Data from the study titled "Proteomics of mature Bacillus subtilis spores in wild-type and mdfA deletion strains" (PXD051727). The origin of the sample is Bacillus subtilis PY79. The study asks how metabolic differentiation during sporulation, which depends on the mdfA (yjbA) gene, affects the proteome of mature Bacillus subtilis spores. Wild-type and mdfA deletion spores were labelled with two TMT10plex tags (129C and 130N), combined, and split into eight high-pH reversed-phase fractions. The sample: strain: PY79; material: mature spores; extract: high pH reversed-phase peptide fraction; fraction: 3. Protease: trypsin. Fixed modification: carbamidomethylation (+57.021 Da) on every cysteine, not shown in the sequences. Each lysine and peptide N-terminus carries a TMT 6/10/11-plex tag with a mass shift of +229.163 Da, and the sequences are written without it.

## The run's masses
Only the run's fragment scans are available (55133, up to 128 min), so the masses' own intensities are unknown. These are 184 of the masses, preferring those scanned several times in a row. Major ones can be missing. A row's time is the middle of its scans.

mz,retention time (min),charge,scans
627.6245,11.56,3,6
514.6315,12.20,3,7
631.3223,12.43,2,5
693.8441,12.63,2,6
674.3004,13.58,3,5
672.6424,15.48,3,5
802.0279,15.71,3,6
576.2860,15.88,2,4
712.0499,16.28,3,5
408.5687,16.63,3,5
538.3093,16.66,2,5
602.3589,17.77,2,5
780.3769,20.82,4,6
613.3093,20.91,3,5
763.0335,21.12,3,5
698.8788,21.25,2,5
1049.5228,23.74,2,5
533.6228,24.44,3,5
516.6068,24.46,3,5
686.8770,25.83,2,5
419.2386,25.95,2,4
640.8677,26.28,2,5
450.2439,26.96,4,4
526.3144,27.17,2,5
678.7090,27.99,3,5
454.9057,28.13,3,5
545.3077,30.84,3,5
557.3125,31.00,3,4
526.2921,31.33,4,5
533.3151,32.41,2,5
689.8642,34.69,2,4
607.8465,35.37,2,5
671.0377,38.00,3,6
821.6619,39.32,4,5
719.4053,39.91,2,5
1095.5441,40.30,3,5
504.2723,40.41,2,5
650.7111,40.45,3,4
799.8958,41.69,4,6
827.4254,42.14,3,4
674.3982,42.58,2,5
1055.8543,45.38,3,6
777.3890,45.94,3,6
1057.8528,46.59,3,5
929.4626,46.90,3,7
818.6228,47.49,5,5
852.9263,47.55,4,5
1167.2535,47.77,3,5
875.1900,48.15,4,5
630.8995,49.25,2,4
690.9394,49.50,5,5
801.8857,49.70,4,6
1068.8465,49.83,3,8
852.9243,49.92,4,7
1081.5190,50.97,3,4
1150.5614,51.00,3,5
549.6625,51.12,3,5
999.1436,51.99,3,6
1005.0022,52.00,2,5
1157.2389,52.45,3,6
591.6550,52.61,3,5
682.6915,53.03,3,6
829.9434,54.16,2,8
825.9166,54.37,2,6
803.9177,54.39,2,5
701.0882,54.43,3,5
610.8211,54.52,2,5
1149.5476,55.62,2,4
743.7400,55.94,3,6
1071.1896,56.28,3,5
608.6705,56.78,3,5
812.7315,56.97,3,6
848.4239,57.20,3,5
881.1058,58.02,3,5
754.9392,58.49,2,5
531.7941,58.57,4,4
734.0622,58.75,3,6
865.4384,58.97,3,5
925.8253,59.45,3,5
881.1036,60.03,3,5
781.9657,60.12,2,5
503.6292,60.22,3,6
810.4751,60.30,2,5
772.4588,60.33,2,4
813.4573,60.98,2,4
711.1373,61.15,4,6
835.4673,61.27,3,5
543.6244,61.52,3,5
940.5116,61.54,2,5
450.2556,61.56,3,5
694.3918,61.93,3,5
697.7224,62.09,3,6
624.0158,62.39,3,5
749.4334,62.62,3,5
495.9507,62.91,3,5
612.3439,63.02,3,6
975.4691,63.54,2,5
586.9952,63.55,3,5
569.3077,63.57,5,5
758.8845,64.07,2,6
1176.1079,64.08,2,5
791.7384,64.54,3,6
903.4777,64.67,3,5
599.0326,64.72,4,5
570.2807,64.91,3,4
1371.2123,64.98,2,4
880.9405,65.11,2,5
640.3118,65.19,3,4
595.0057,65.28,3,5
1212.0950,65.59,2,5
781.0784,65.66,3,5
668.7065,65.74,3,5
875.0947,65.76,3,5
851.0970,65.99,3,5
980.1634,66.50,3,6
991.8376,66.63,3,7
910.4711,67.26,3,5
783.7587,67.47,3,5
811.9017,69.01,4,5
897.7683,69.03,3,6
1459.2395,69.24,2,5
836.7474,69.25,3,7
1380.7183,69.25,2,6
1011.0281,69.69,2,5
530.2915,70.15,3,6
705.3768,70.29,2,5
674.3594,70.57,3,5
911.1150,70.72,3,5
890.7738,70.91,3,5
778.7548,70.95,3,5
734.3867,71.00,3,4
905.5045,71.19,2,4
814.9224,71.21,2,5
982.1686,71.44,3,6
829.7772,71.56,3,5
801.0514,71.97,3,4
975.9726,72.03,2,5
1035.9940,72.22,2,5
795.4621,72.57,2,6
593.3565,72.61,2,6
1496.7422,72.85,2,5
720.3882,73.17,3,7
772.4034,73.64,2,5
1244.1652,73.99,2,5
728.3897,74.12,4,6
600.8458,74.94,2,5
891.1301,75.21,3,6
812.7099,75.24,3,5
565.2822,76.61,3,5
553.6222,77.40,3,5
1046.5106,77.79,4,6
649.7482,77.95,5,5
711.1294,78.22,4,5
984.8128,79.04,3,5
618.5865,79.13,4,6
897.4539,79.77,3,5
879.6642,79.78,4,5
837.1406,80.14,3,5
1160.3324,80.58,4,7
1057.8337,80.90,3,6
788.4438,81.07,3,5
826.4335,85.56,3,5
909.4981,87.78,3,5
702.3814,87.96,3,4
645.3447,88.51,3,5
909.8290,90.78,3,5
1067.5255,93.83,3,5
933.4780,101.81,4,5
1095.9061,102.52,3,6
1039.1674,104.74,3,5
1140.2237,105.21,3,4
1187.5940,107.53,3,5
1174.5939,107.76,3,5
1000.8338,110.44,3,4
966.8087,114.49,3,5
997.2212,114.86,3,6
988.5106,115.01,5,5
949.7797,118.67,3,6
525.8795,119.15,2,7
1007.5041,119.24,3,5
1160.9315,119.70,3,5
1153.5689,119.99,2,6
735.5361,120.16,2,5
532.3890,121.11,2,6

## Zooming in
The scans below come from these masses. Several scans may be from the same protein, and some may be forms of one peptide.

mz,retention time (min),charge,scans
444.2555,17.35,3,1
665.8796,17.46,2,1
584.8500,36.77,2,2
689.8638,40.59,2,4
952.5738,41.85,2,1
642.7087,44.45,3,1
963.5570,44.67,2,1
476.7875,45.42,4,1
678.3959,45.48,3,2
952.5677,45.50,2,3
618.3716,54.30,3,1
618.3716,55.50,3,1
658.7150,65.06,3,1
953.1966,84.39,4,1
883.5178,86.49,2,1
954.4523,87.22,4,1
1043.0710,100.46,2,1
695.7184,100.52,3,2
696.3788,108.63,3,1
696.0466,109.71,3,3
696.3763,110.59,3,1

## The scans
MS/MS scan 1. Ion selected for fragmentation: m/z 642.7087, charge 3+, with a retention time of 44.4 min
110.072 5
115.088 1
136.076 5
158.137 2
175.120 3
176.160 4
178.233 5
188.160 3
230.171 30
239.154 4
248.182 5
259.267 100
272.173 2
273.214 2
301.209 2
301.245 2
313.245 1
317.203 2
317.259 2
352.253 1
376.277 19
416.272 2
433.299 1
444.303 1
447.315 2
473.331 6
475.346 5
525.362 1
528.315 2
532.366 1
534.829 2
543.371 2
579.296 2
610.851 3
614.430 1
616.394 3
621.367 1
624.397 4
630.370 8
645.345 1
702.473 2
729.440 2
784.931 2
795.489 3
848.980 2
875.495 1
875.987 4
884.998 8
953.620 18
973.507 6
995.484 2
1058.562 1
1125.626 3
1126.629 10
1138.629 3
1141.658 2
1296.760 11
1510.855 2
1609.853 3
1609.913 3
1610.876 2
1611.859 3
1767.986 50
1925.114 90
What it could be: {"SVVDVEDTKPK, carrying a sodium ion in place of a proton (+21.982 Da) at an undetermined site": "tentative"}
Labelled peaks:
tag ion 230.171
b1 317.203
y1 376.277
b2 416.272
y2 473.331
y5²⁺ 534.829
b4 630.370
b5 729.440
b7 995.484
y7 1296.760
y9 1510.855
y10 1609.913

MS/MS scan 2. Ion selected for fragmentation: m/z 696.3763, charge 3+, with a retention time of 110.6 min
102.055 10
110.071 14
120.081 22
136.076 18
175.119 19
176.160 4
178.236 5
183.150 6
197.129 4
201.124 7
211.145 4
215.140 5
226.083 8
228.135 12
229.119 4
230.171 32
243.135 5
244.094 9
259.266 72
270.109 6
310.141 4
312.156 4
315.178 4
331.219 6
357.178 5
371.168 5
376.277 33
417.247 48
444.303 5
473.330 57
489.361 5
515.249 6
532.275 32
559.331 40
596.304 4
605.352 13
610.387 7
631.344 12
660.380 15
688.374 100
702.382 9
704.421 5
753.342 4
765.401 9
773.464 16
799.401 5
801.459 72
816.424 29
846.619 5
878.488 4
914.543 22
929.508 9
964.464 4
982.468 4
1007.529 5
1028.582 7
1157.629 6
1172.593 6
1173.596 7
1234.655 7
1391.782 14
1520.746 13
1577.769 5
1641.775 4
What it could be: {"TLDEIINELNAVN[Deamidated]LER isolated at M+1": "good"}
Labelled peaks:
immonium E 102.055
y1 175.119
internal-LD-CO 201.124
internal-EI-CO 215.140
internal-NE-H2O 226.083
internal-IN 228.135
internal-LD 229.119
tag ion 230.171
internal-EI 243.135
internal-NE 244.094
b1 331.219
internal-INE 357.178
y3 417.247
b2 444.303
y4-NH3 515.249
y4 532.275
b3 559.331
y5 631.344
a4 660.380
b4 688.374
y6 702.382
a5 773.464
y7-NH3 799.401
b5 801.459
y7 816.424
b6 914.543
y8 929.508
b7 1028.582
b8 1157.629
y10 1172.593
y10 isotope 1173.596

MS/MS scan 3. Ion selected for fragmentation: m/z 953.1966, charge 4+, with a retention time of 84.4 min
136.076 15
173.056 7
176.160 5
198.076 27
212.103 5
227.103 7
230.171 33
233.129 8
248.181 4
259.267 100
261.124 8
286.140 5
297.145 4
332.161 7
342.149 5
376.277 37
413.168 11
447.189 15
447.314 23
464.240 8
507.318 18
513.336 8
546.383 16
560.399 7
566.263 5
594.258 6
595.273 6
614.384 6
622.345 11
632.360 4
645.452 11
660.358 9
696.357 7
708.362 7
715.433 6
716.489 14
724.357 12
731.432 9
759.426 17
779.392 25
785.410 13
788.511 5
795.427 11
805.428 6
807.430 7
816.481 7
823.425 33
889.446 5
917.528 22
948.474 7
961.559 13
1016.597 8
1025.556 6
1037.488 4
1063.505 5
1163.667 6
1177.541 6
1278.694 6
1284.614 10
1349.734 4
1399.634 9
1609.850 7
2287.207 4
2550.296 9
What it could be: {"SM[Oxidation]PYVPPM[Oxidation]PNLQENVYPEADVNDYYDMK": "good"}
Labelled peaks:
immonium Y 136.076
tag ion 230.171
internal-ADV 286.140
internal-PPM[Oxidation] 342.149
y1 376.277
internal-PEAD 413.168
b2 464.240
y2 507.318
y3 622.345
b4-CH4SO 660.358
a4 696.357
b4 724.357
b5-CH4SO 759.426
y4 785.410
a5 795.427
b5 823.425
y5 948.474
y6 1063.505
y7 1177.541

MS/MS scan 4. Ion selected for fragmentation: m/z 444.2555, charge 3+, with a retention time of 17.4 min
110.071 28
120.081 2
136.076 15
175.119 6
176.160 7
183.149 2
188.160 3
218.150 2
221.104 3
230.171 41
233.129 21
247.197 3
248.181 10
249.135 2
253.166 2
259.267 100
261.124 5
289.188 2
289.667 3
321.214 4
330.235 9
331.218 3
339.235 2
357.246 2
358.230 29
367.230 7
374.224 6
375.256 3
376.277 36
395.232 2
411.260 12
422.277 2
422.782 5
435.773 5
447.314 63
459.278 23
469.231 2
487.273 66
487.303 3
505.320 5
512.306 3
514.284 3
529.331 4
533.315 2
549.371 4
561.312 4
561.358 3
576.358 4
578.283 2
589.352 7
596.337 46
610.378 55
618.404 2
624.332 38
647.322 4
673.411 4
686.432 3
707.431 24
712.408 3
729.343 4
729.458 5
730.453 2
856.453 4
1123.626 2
What it could be: {"QEHPYAK": "firm"}
Labelled peaks:
immonium H 110.071
immonium Y 136.076
tag ion 230.171
internal-PY-CO 233.129
internal-PY 261.124
a1 330.235
b1 358.230
y1 376.277
y2 447.314
a2 459.278
b2 487.273
a3 596.337
y3 610.378
b3 624.332
y4 707.431

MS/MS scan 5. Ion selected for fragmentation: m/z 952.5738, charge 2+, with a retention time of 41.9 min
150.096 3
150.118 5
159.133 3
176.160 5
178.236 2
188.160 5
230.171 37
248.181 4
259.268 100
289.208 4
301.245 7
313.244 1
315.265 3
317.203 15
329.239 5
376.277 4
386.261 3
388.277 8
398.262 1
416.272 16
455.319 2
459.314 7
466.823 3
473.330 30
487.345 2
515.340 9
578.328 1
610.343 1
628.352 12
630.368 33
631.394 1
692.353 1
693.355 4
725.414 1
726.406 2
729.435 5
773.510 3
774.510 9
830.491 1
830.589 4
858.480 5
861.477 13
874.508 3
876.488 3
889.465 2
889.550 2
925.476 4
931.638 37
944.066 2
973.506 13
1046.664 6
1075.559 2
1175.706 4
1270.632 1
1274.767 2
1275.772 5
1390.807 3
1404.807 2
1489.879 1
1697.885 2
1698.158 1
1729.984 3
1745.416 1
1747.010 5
What it could be: {"SVVDVEDTKPK": "firm"}
Labelled peaks:
tag ion 230.171
a1 289.208
b1 317.203
y1 376.277
a2 388.277
b2-H2O 398.262
b2 416.272
y2-H2O 455.319
internal-TK 459.314
y2 473.330
a3 487.345
b3 515.340
b4 630.368
b5 729.435
y3 830.589
b6 858.480
y4 931.638
prec-NH3²⁺ 944.066
b7 973.506
y5 1046.664
y6 1175.706
y7 1274.767

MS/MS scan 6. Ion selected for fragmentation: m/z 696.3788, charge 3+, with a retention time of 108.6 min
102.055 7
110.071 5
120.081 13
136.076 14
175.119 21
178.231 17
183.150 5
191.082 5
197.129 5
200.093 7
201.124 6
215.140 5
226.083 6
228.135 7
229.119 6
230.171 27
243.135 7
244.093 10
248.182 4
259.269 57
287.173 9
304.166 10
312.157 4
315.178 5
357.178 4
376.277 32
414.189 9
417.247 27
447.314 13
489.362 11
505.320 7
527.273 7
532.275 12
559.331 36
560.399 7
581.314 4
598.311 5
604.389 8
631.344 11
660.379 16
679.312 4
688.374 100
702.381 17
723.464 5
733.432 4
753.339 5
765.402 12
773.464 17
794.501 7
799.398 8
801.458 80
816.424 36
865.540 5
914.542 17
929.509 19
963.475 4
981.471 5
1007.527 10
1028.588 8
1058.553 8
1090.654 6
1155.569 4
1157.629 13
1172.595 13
What it could be: {"TLDEIINELNAVN[Deamidated]LER isolated at M+1": "good"}
Labelled peaks:
immonium E 102.055
y1 175.119
internal-LD-CO 201.124
internal-EI-CO 215.140
internal-NE-H2O 226.083
internal-IN 228.135
internal-LD 229.119
tag ion 230.171
internal-EI 243.135
internal-NE 244.093
y2 304.166
internal-INE 357.178
y3 417.247
y4 532.275
b3 559.331
y5 631.344
a4 660.379
b4 688.374
y6 702.381
a5 773.464
y7-NH3 799.398
b5 801.458
y7 816.424
b6 914.542
y8 929.509
b7 1028.588
y9 1058.553
y10-NH3 1155.569
b8 1157.629
y10 1172.595

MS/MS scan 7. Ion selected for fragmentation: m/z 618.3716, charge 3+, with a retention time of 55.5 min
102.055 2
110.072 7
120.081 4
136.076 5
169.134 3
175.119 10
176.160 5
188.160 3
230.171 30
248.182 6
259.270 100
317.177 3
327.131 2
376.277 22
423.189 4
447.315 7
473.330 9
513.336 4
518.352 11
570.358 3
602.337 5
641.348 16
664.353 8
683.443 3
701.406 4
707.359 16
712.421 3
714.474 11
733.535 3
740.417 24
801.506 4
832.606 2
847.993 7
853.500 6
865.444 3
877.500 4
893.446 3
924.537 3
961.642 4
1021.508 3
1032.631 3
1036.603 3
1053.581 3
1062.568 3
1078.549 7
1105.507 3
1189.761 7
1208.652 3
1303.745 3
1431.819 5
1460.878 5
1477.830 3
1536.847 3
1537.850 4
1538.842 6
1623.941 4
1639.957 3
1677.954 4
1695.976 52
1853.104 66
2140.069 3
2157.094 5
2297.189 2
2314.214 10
What it could be: {"YGVDVEEVKK": "good"}
Labelled peaks:
immonium E 102.055
immonium Y 136.076
tag ion 230.171
y1 376.277
b4 664.353
y2 733.535
y3 832.606
y4 961.642
b7 1021.508
y6 1189.761
y9 1460.878
b9 1477.830
prec 1853.104

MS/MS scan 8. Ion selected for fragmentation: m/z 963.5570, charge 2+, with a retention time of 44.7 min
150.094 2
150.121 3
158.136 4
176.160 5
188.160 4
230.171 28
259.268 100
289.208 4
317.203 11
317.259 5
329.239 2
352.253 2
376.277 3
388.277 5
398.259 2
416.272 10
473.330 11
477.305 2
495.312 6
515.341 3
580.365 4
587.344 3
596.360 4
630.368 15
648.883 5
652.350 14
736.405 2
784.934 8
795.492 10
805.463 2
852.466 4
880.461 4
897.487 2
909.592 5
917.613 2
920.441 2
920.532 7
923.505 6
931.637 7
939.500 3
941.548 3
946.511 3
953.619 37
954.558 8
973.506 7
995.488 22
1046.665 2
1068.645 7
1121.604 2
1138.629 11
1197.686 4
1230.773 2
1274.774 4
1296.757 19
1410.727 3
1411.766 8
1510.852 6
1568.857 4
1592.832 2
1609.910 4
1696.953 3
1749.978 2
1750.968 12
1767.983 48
Compared with scan 5, the neutral mass is about 21.97 Da heavier. The peaks in common include that scan's b1, b2, b3, b4, y1, y2 and y4. Moved by the same mass: that scan's b7 to 995.488, y5 to 1068.645, y6 to 1197.686, y7 to 1296.757.
What it could be: {"SVVDVEDTKPK with a sodium ion in place of a proton (+21.982 Da) (unlocalised)": "good"}
Labelled peaks:
tag ion 230.171
a1 289.208
b1 317.203
y1 376.277
a2 388.277
b2-H2O 398.259
b2 416.272
y2 473.330
b3 515.341
b4 630.368
y7²⁺ 648.883
y10²⁺ 805.463
y4 931.637
prec-H2O²⁺ 954.558
b7 995.488
y5 1068.645
y6 1197.686
y7 1296.757
y9 1510.852
y10 1609.910

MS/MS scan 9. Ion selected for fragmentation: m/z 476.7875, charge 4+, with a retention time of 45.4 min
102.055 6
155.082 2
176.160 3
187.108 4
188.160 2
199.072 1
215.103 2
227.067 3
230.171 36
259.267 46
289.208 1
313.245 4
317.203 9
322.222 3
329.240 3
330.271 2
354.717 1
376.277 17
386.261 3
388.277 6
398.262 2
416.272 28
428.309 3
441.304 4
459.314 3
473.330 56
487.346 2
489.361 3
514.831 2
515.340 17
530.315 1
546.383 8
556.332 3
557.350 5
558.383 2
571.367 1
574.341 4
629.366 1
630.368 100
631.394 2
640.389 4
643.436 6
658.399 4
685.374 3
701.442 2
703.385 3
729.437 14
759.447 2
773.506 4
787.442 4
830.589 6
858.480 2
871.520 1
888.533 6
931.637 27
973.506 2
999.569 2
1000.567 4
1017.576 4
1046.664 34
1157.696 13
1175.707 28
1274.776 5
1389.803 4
The same neutral mass as scan 5, in a different charge state, but 4 min later. Recurring here: scan 5's b7, y1, y2, y3, y4, y5, y6 and y7.
What it could be: {"SVVDVEDTKPK": "firm"}
Labelled peaks:
immonium E 102.055
internal-VD-CO 187.108
internal-VD 215.103
tag ion 230.171
a1 289.208
b1 317.203
y1 376.277
a2 388.277
b2-H2O 398.262
b2 416.272
internal-TK-H2O 441.304
internal-TK 459.314
y2 473.330
a3 487.346
y5-H2O²⁺ 514.831
b3 515.340
internal-DTK-H2O 556.332
internal-DTK 574.341
b4 630.368
a5 701.442
internal-EDTK 703.385
b5 729.437
y3 830.589
b6 858.480
y4 931.637
b7 973.506
y5 1046.664
y6-H2O 1157.696
y6 1175.707
y7 1274.776
y8 1389.803

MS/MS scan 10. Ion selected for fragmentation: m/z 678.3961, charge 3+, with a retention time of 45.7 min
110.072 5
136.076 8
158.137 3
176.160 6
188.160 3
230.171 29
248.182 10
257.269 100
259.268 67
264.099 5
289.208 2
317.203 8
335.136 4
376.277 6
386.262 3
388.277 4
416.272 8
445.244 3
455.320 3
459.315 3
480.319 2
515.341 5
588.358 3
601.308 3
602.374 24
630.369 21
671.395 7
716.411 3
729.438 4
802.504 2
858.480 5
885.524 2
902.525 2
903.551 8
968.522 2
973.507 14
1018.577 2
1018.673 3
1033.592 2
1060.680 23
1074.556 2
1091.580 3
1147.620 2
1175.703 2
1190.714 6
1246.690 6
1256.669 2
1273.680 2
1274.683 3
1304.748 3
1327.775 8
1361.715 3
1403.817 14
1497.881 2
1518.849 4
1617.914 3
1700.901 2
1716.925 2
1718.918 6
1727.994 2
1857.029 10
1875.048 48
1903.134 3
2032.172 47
Against scan 5, the neutral mass is about 129.03 Da heavier. Recurring here: that scan's b1, b2, b3, b4, b5, b6 and b7. Moved by the same mass: scan 5's y2 to 602.374 (y3 here), y4 to 1060.680 (y5 here), y5 to 1175.703 (y6 here), y6 to 1304.748 (y7 here), y7 to 1403.817 (y8 here).
What it could be: {"SVVDVEDTKPKE": "firm"}
Labelled peaks:
tag ion 230.171
a1 289.208
b1 317.203
a2 388.277
b2 416.272
y4²⁺ 480.319
b3 515.341
y6²⁺ 588.358
y3 602.374
b4 630.369
internal-DTKP 671.395
b9²⁺ 716.411
b5 729.438
b6 858.480
b7 973.507
y5 1060.680
b8 1074.556
y6 1175.703
y7 1304.748
y8 1403.817
y9 1518.849
y10 1617.914

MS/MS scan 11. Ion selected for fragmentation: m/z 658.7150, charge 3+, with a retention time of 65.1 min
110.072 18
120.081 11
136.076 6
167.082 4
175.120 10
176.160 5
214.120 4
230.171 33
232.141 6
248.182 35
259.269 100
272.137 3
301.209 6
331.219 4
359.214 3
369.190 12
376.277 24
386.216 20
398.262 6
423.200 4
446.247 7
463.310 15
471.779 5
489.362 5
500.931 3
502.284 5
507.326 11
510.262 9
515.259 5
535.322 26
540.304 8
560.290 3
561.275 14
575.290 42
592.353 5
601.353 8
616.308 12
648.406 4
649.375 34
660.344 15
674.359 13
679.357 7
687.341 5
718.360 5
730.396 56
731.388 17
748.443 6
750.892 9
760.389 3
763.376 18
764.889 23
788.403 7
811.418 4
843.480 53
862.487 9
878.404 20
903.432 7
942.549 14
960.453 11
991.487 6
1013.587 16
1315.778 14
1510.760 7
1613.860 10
What it could be: {"SQGVEIVAVNVGESK": "firm"}
Labelled peaks:
tag ion 230.171
y1 376.277
y2 463.310
b3 502.284
y3 592.353
b4 601.353
y4 649.375
b5 730.396
y5 748.443
b6 843.480
y6 862.487
b7 942.549
b8 1013.587

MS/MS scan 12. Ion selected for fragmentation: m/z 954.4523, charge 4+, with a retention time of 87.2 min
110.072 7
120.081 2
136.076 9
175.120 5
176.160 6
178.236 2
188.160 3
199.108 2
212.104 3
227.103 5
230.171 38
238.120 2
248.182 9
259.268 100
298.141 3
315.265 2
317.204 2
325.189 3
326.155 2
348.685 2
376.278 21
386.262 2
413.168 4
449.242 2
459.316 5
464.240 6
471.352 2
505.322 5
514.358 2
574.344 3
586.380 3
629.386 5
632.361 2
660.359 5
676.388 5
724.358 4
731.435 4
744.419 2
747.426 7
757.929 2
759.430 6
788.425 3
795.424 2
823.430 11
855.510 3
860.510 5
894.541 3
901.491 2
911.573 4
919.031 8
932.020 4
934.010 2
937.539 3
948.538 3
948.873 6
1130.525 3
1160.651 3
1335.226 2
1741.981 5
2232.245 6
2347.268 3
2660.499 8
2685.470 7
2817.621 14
What it could be: {"SM[Oxidation]PYVPQMPNLQENVHPEADVNDYYDM[Oxidation]K": "speculative", "SM[Oxidation]PYVPQM[Oxidation]PNLQENVHPEADVNDYYDMK": "speculative"}
Labelled peaks (top candidate):
immonium H 110.072
immonium Y 136.076
tag ion 230.171
b1 317.204
y1 376.278
y2-CH4SO 459.316
b2 464.240
y3-CH4SO 574.344
b4-CH4SO 660.359
b4 724.358
b5-CH4SO 759.430
b5 823.430

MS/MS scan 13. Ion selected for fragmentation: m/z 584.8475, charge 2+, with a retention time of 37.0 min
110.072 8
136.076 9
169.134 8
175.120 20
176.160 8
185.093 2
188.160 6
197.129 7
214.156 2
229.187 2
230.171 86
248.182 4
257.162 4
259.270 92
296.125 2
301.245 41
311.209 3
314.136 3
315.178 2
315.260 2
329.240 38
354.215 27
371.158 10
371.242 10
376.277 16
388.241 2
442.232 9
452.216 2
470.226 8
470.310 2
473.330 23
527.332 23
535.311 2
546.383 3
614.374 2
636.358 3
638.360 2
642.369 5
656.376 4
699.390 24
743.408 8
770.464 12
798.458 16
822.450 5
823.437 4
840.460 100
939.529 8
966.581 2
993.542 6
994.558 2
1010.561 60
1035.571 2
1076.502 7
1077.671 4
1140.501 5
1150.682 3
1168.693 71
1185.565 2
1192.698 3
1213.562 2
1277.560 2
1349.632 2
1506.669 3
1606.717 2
What it could be: {"VPSEGVPVR": "firm"}
Labelled peaks:
y1 175.120
tag ion 230.171
y2-NH3 257.162
internal-PSE-H2O 296.125
a1 301.245
internal-PSE 314.136
b1 329.240
y3-NH3 354.215
internal-PSEG 371.158
y3 371.242
internal-PSEGV 470.226
y4 470.310
y5 527.332
a4 614.374
y6-H2O 638.360
b4 642.369
y6 656.376
b5 699.390
y7 743.408
a6 770.464
b6 798.458
y8-H2O 822.450
y8-NH3 823.437
y8 840.460
prec 1168.693

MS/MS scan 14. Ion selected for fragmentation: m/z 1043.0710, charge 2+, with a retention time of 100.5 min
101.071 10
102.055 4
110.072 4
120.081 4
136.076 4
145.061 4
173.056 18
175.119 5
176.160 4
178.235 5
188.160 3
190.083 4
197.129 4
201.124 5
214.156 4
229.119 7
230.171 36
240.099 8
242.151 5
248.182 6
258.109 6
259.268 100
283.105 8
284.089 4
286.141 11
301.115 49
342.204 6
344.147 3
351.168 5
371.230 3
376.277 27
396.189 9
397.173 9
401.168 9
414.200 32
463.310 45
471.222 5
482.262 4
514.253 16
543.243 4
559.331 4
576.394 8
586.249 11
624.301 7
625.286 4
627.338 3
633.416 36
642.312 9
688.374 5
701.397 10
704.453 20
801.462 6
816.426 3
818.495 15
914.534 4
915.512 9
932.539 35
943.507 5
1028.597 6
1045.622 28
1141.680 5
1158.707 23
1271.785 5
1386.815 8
What it could be: {"TLDEIINELNAVNLER": "good"}
Labelled peaks:
immonium E 102.055
y1 175.119
tag ion 230.171
b3 559.331
b4 688.374
y6 701.397
b5 801.462

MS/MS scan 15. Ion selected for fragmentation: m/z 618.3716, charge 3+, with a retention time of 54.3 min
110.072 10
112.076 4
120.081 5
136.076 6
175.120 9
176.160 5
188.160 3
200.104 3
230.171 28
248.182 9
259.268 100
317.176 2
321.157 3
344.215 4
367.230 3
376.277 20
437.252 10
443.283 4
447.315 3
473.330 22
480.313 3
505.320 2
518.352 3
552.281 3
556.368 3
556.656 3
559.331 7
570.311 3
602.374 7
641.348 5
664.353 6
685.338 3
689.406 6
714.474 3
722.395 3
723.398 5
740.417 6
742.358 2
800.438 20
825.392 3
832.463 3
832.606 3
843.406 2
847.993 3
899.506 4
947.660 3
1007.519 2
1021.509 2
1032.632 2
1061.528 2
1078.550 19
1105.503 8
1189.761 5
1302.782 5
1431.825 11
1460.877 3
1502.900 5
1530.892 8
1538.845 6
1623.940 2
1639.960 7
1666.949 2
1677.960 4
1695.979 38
Same precursor as scan 7. Shared peaks include scan 7's b4, b7, y1, y3, y6 and y9.
What it could be: {"YGVDVEEVKK": "good"}
Labelled peaks:
immonium Y 136.076
tag ion 230.171
y1 376.277
b4 664.353
y3 832.606
b7 1021.509
y6 1189.761
y9 1460.877
Probable co-eluting peptide: NVLEDVYR/2 at m/z 618.84, with y1 175.120, y3 437.252, b2 443.283, y4 552.281, b3 556.368, b5 800.438, b6 899.506

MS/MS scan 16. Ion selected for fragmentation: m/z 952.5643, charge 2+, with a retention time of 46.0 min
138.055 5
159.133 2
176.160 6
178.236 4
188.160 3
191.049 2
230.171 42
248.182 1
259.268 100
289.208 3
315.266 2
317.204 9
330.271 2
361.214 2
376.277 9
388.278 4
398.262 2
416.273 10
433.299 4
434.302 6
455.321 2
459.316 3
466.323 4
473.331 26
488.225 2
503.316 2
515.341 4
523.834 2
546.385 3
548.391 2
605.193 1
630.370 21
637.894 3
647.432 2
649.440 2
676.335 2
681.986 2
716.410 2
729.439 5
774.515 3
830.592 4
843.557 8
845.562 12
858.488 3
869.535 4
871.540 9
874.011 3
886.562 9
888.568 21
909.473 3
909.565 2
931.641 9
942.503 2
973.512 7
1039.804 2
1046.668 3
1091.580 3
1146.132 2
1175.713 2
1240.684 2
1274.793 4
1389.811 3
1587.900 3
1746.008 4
The same neutral mass as scan 9, in a different charge state. Recurring here: scan 9's b7, y1, y2, y3, y4, y5, y6 and y8.
What it could be: {"SVVDVEDTKPK": "good"}
Labelled peaks:
tag ion 230.171
a1 289.208
b1 317.204
y1 376.277
a2 388.278
b2-H2O 398.262
b2 416.273
y2-H2O 455.321
y2 473.331
b3 515.341
y5²⁺ 523.834
b4 630.370
y7²⁺ 637.894
b9²⁺ 716.410
b5 729.439
y3 830.592
b6 858.488
y4 931.641
b7 973.512
y5 1046.668
y6 1175.713
y8 1389.811

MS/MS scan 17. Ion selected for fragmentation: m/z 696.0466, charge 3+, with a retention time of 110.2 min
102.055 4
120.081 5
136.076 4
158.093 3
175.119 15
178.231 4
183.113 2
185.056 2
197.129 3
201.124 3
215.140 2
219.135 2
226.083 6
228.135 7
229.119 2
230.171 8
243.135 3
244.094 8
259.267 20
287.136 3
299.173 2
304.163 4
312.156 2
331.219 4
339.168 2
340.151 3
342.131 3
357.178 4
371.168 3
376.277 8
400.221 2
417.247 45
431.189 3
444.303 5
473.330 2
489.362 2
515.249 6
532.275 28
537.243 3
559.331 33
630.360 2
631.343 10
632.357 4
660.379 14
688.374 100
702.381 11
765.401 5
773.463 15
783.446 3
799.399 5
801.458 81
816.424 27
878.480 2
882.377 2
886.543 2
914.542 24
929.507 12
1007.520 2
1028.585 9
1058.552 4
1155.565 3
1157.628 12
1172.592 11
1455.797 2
Compared with scan 14, the neutral mass is about 0.99 Da heavier. Recurring here: that scan's b3, b4, b5 and y1. Moved by the same mass: that scan's y6 to 702.381.
What it could be: {"TLDEIINELNAVN[Deamidated]LER": "firm"}
Labelled peaks:
immonium E 102.055
y1-NH3 158.093
y1 175.119
internal-LD-CO 201.124
internal-EI-CO 215.140
internal-NE-H2O 226.083
internal-IN 228.135
internal-LD 229.119
tag ion 230.171
internal-EI 243.135
internal-NE 244.094
y2-NH3 287.136
internal-LNA 299.173
y2 304.163
b1 331.219
internal-INE-H2O 339.168
internal-INE 357.178
y3-NH3 400.221
y3 417.247
b2 444.303
y4-NH3 515.249
y4 532.275
b3 559.331
y5 631.343
a4 660.379
b4 688.374
y6 702.381
a5 773.463
b5-H2O 783.446
y7-NH3 799.399
b5 801.458
y7 816.424
a6 886.543
b6 914.542
y8 929.507
b7 1028.585
y9 1058.552
y10-NH3 1155.565
b8 1157.628
y10 1172.592
b11 1455.797

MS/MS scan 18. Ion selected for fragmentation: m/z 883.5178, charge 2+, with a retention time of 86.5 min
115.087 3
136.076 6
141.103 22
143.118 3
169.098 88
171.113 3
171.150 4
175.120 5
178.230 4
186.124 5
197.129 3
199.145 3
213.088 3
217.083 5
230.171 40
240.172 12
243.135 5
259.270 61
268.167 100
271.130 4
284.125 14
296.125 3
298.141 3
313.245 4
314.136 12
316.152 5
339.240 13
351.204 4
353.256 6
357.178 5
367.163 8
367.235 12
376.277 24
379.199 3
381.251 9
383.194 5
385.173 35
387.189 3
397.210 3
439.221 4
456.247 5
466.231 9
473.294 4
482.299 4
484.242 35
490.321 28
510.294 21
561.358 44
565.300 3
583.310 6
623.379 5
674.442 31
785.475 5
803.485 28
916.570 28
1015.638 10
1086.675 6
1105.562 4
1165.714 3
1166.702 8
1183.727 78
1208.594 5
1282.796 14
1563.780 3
What it could be: no reliable match

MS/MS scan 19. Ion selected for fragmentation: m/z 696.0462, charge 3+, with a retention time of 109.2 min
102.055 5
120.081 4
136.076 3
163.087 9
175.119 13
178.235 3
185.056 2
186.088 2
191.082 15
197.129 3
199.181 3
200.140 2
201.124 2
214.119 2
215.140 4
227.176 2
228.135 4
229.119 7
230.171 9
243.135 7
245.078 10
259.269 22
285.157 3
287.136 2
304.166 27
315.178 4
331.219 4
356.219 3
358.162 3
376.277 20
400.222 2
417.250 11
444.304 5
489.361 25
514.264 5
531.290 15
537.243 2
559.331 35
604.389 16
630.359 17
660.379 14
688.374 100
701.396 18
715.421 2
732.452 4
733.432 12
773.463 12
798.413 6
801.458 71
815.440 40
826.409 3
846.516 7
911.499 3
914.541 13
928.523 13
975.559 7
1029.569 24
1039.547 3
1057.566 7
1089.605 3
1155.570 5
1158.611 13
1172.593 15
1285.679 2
Same precursor as scan 17. A modification may sit on another residue here, which would move the fragments between the two sites. Recurring here: that scan's b3, b4, b5, b6, y1, y2, y3 and y10.
What it could be: {"TLDEIIN[Deamidated]ELNAVNLER": "firm"}
Labelled peaks:
immonium E 102.055
y1 175.119
internal-NA 186.088
internal-II-CO 199.181
internal-LN-CO 200.140
internal-LD-CO 201.124
internal-VN 214.119
internal-EI-CO 215.140
internal-II 227.176
internal-LN 228.135
internal-LD 229.119
tag ion 230.171
internal-EI 243.135
internal-DE 245.078
internal-NAV 285.157
y2-NH3 287.136
y2 304.166
b1 331.219
internal-EII 356.219
internal-LDE 358.162
y3-NH3 400.222
y3 417.250
b2 444.304
y4-NH3 514.264
y4 531.290
b3 559.331
y5 630.359
a4 660.379
b4 688.374
y6 701.396
a5 773.463
y7-NH3 798.413
b5 801.458
y7 815.440
y8-NH3 911.499
b6 914.541
y8 928.523
b7 1029.569
y9-H2O 1039.547
y9 1057.566
y10-NH3 1155.570
b8 1158.611
y10 1172.593
y11 1285.679

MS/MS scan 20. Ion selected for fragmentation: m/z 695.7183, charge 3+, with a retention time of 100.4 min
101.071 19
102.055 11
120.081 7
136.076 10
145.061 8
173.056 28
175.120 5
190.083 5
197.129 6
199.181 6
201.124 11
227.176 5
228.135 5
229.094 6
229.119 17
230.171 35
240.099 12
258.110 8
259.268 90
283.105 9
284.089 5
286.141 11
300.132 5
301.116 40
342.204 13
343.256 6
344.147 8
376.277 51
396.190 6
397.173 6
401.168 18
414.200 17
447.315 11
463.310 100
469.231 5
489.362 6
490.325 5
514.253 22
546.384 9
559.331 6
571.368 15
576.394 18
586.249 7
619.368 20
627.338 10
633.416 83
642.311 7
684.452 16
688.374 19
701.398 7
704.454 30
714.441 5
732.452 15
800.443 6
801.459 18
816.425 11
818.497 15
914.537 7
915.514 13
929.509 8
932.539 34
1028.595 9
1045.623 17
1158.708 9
Same neutral mass as scan 14, in a different charge state and at about the same time. Recurring here: that scan's b3, b4, b5, y1 and y6.
What it could be: {"TLDEIINELNAVNLER": "good"}
Labelled peaks:
immonium E 102.055
y1 175.120
tag ion 230.171
b3 559.331
b4 688.374
y6 701.398
b5 801.459
b6 914.537
b7 1028.595

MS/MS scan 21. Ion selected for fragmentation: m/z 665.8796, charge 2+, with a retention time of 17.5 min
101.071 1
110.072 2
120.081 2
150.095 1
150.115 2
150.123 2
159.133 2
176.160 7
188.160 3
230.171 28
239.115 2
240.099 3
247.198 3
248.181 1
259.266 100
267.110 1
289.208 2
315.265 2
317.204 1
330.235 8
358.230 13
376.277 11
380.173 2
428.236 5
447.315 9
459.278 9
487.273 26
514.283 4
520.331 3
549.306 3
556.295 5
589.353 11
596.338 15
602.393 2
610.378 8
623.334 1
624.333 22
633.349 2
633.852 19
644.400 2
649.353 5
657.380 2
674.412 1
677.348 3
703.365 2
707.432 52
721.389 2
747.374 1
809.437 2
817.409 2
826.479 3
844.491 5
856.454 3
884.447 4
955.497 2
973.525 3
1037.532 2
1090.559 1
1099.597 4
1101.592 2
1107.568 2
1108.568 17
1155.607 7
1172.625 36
Same neutral mass as scan 4, in a different charge state and at about the same time. Recurring here: that scan's b1, b2, b3, y1, y2, y3 and y4.
What it could be: {"QEHPYAK": "firm"}
Labelled peaks:
immonium Q 101.071
immonium H 110.072
tag ion 230.171
a1 330.235
b1 358.230
y1 376.277
y2 447.315
a2 459.278
b2 487.273
a3 596.338
y3 610.378
b3 624.333
y4 707.432
b4 721.389
y5 844.491
a5 856.454
b5 884.447
y6 973.525

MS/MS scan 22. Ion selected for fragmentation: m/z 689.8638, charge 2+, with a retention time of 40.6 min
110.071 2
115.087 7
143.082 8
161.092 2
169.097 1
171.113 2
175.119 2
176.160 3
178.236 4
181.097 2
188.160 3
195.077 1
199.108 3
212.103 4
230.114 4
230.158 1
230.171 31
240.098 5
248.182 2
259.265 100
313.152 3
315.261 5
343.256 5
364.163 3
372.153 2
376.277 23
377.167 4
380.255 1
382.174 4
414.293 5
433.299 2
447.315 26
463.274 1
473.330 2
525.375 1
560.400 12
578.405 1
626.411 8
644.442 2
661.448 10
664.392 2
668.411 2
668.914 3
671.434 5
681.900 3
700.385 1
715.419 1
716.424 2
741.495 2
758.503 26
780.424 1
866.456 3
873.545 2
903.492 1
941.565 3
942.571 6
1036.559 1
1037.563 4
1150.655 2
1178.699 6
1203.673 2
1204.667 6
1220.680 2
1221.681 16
What it could be: no reliable match

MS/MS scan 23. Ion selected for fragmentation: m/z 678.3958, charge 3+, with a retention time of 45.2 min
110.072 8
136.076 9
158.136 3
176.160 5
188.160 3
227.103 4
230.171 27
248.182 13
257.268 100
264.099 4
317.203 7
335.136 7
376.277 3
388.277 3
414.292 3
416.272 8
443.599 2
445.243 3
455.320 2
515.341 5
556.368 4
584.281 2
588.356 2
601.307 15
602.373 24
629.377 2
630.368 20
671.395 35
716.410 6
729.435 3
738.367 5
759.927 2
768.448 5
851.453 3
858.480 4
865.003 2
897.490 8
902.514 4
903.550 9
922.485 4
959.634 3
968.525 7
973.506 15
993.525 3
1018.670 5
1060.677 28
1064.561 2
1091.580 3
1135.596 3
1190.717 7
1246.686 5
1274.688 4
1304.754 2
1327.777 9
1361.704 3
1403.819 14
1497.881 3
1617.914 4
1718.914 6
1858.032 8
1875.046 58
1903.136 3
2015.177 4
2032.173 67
Same precursor as scan 10. Shared peaks include scan 10's b7, b9²⁺, y3, y5, y6²⁺, y7, y8 and y10.
What it could be: {"SVVDVEDTKPKE": "firm"}
Labelled peaks:
tag ion 230.171
b1 317.203
a2 388.277
b2 416.272
b3 515.341
internal-TKP 556.368
y6²⁺ 588.356
y3 602.373
b4 630.368
internal-DTKP 671.395
b9²⁺ 716.410
b5 729.435
y9²⁺ 759.927
b6 858.480
y4 959.634
b7 973.506
y5 1060.677
y7 1304.754
y8 1403.819
y10 1617.914

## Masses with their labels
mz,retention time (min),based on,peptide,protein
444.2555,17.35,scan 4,QEHPYAK,safA
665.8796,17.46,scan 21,QEHPYAK,safA
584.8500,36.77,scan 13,VPSEGVPVR,safA
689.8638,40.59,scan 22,unknown,-
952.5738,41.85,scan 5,SVVDVEDTKPK,safA
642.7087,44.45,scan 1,SVVDVEDTKPK with a sodium ion in place of a proton (+21.982 Da); the site is not settled (only a guess),"safA, if the peptide is right"
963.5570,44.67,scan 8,SVVDVEDTKPK + a sodium ion in place of a proton (+21.982 Da) (site open),safA
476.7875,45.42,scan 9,SVVDVEDTKPK,safA
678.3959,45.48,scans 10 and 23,SVVDVEDTKPKE,safA
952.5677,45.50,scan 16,SVVDVEDTKPK,safA
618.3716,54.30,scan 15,YGVDVEEVKK,safA
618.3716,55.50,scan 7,YGVDVEEVKK,safA
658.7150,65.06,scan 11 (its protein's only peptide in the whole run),SQGVEIVAVNVGESK,resA (rests on one peptide)
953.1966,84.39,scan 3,SM[Oxidation]PYVPPM[Oxidation]PNLQENVYPEADVNDYYDMK,safA
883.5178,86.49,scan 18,unknown,-
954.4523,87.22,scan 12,SM[Oxidation]PYVPQMPNLQENVHPEADVNDYYDM[Oxidation]K (only a guess),"a variant or close relative of safA, if the peptide is right"
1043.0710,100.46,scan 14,TLDEIINELNAVNLER,ymxG
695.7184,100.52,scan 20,TLDEIINELNAVNLER,ymxG
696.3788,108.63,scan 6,TLDEIINELNAVN[Deamidated]LER isolated at M+1,ymxG
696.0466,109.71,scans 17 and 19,TLDEIIN[Deamidated]ELNAVNLER,ymxG
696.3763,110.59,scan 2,TLDEIINELNAVN[Deamidated]LER isolated at M+1,ymxG

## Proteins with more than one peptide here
- Scans 3, 4, 5, 7, 8, 9, 10, 13, 15, 16, 21 and 23: 6 peptides of SpoIVD-associated factor A (safA, O32062). These scans cover residues 19-28, 47-55, 71-77, 82-93 and 96-123 of its 387 residues. Scans 1 and 12 may belong here too.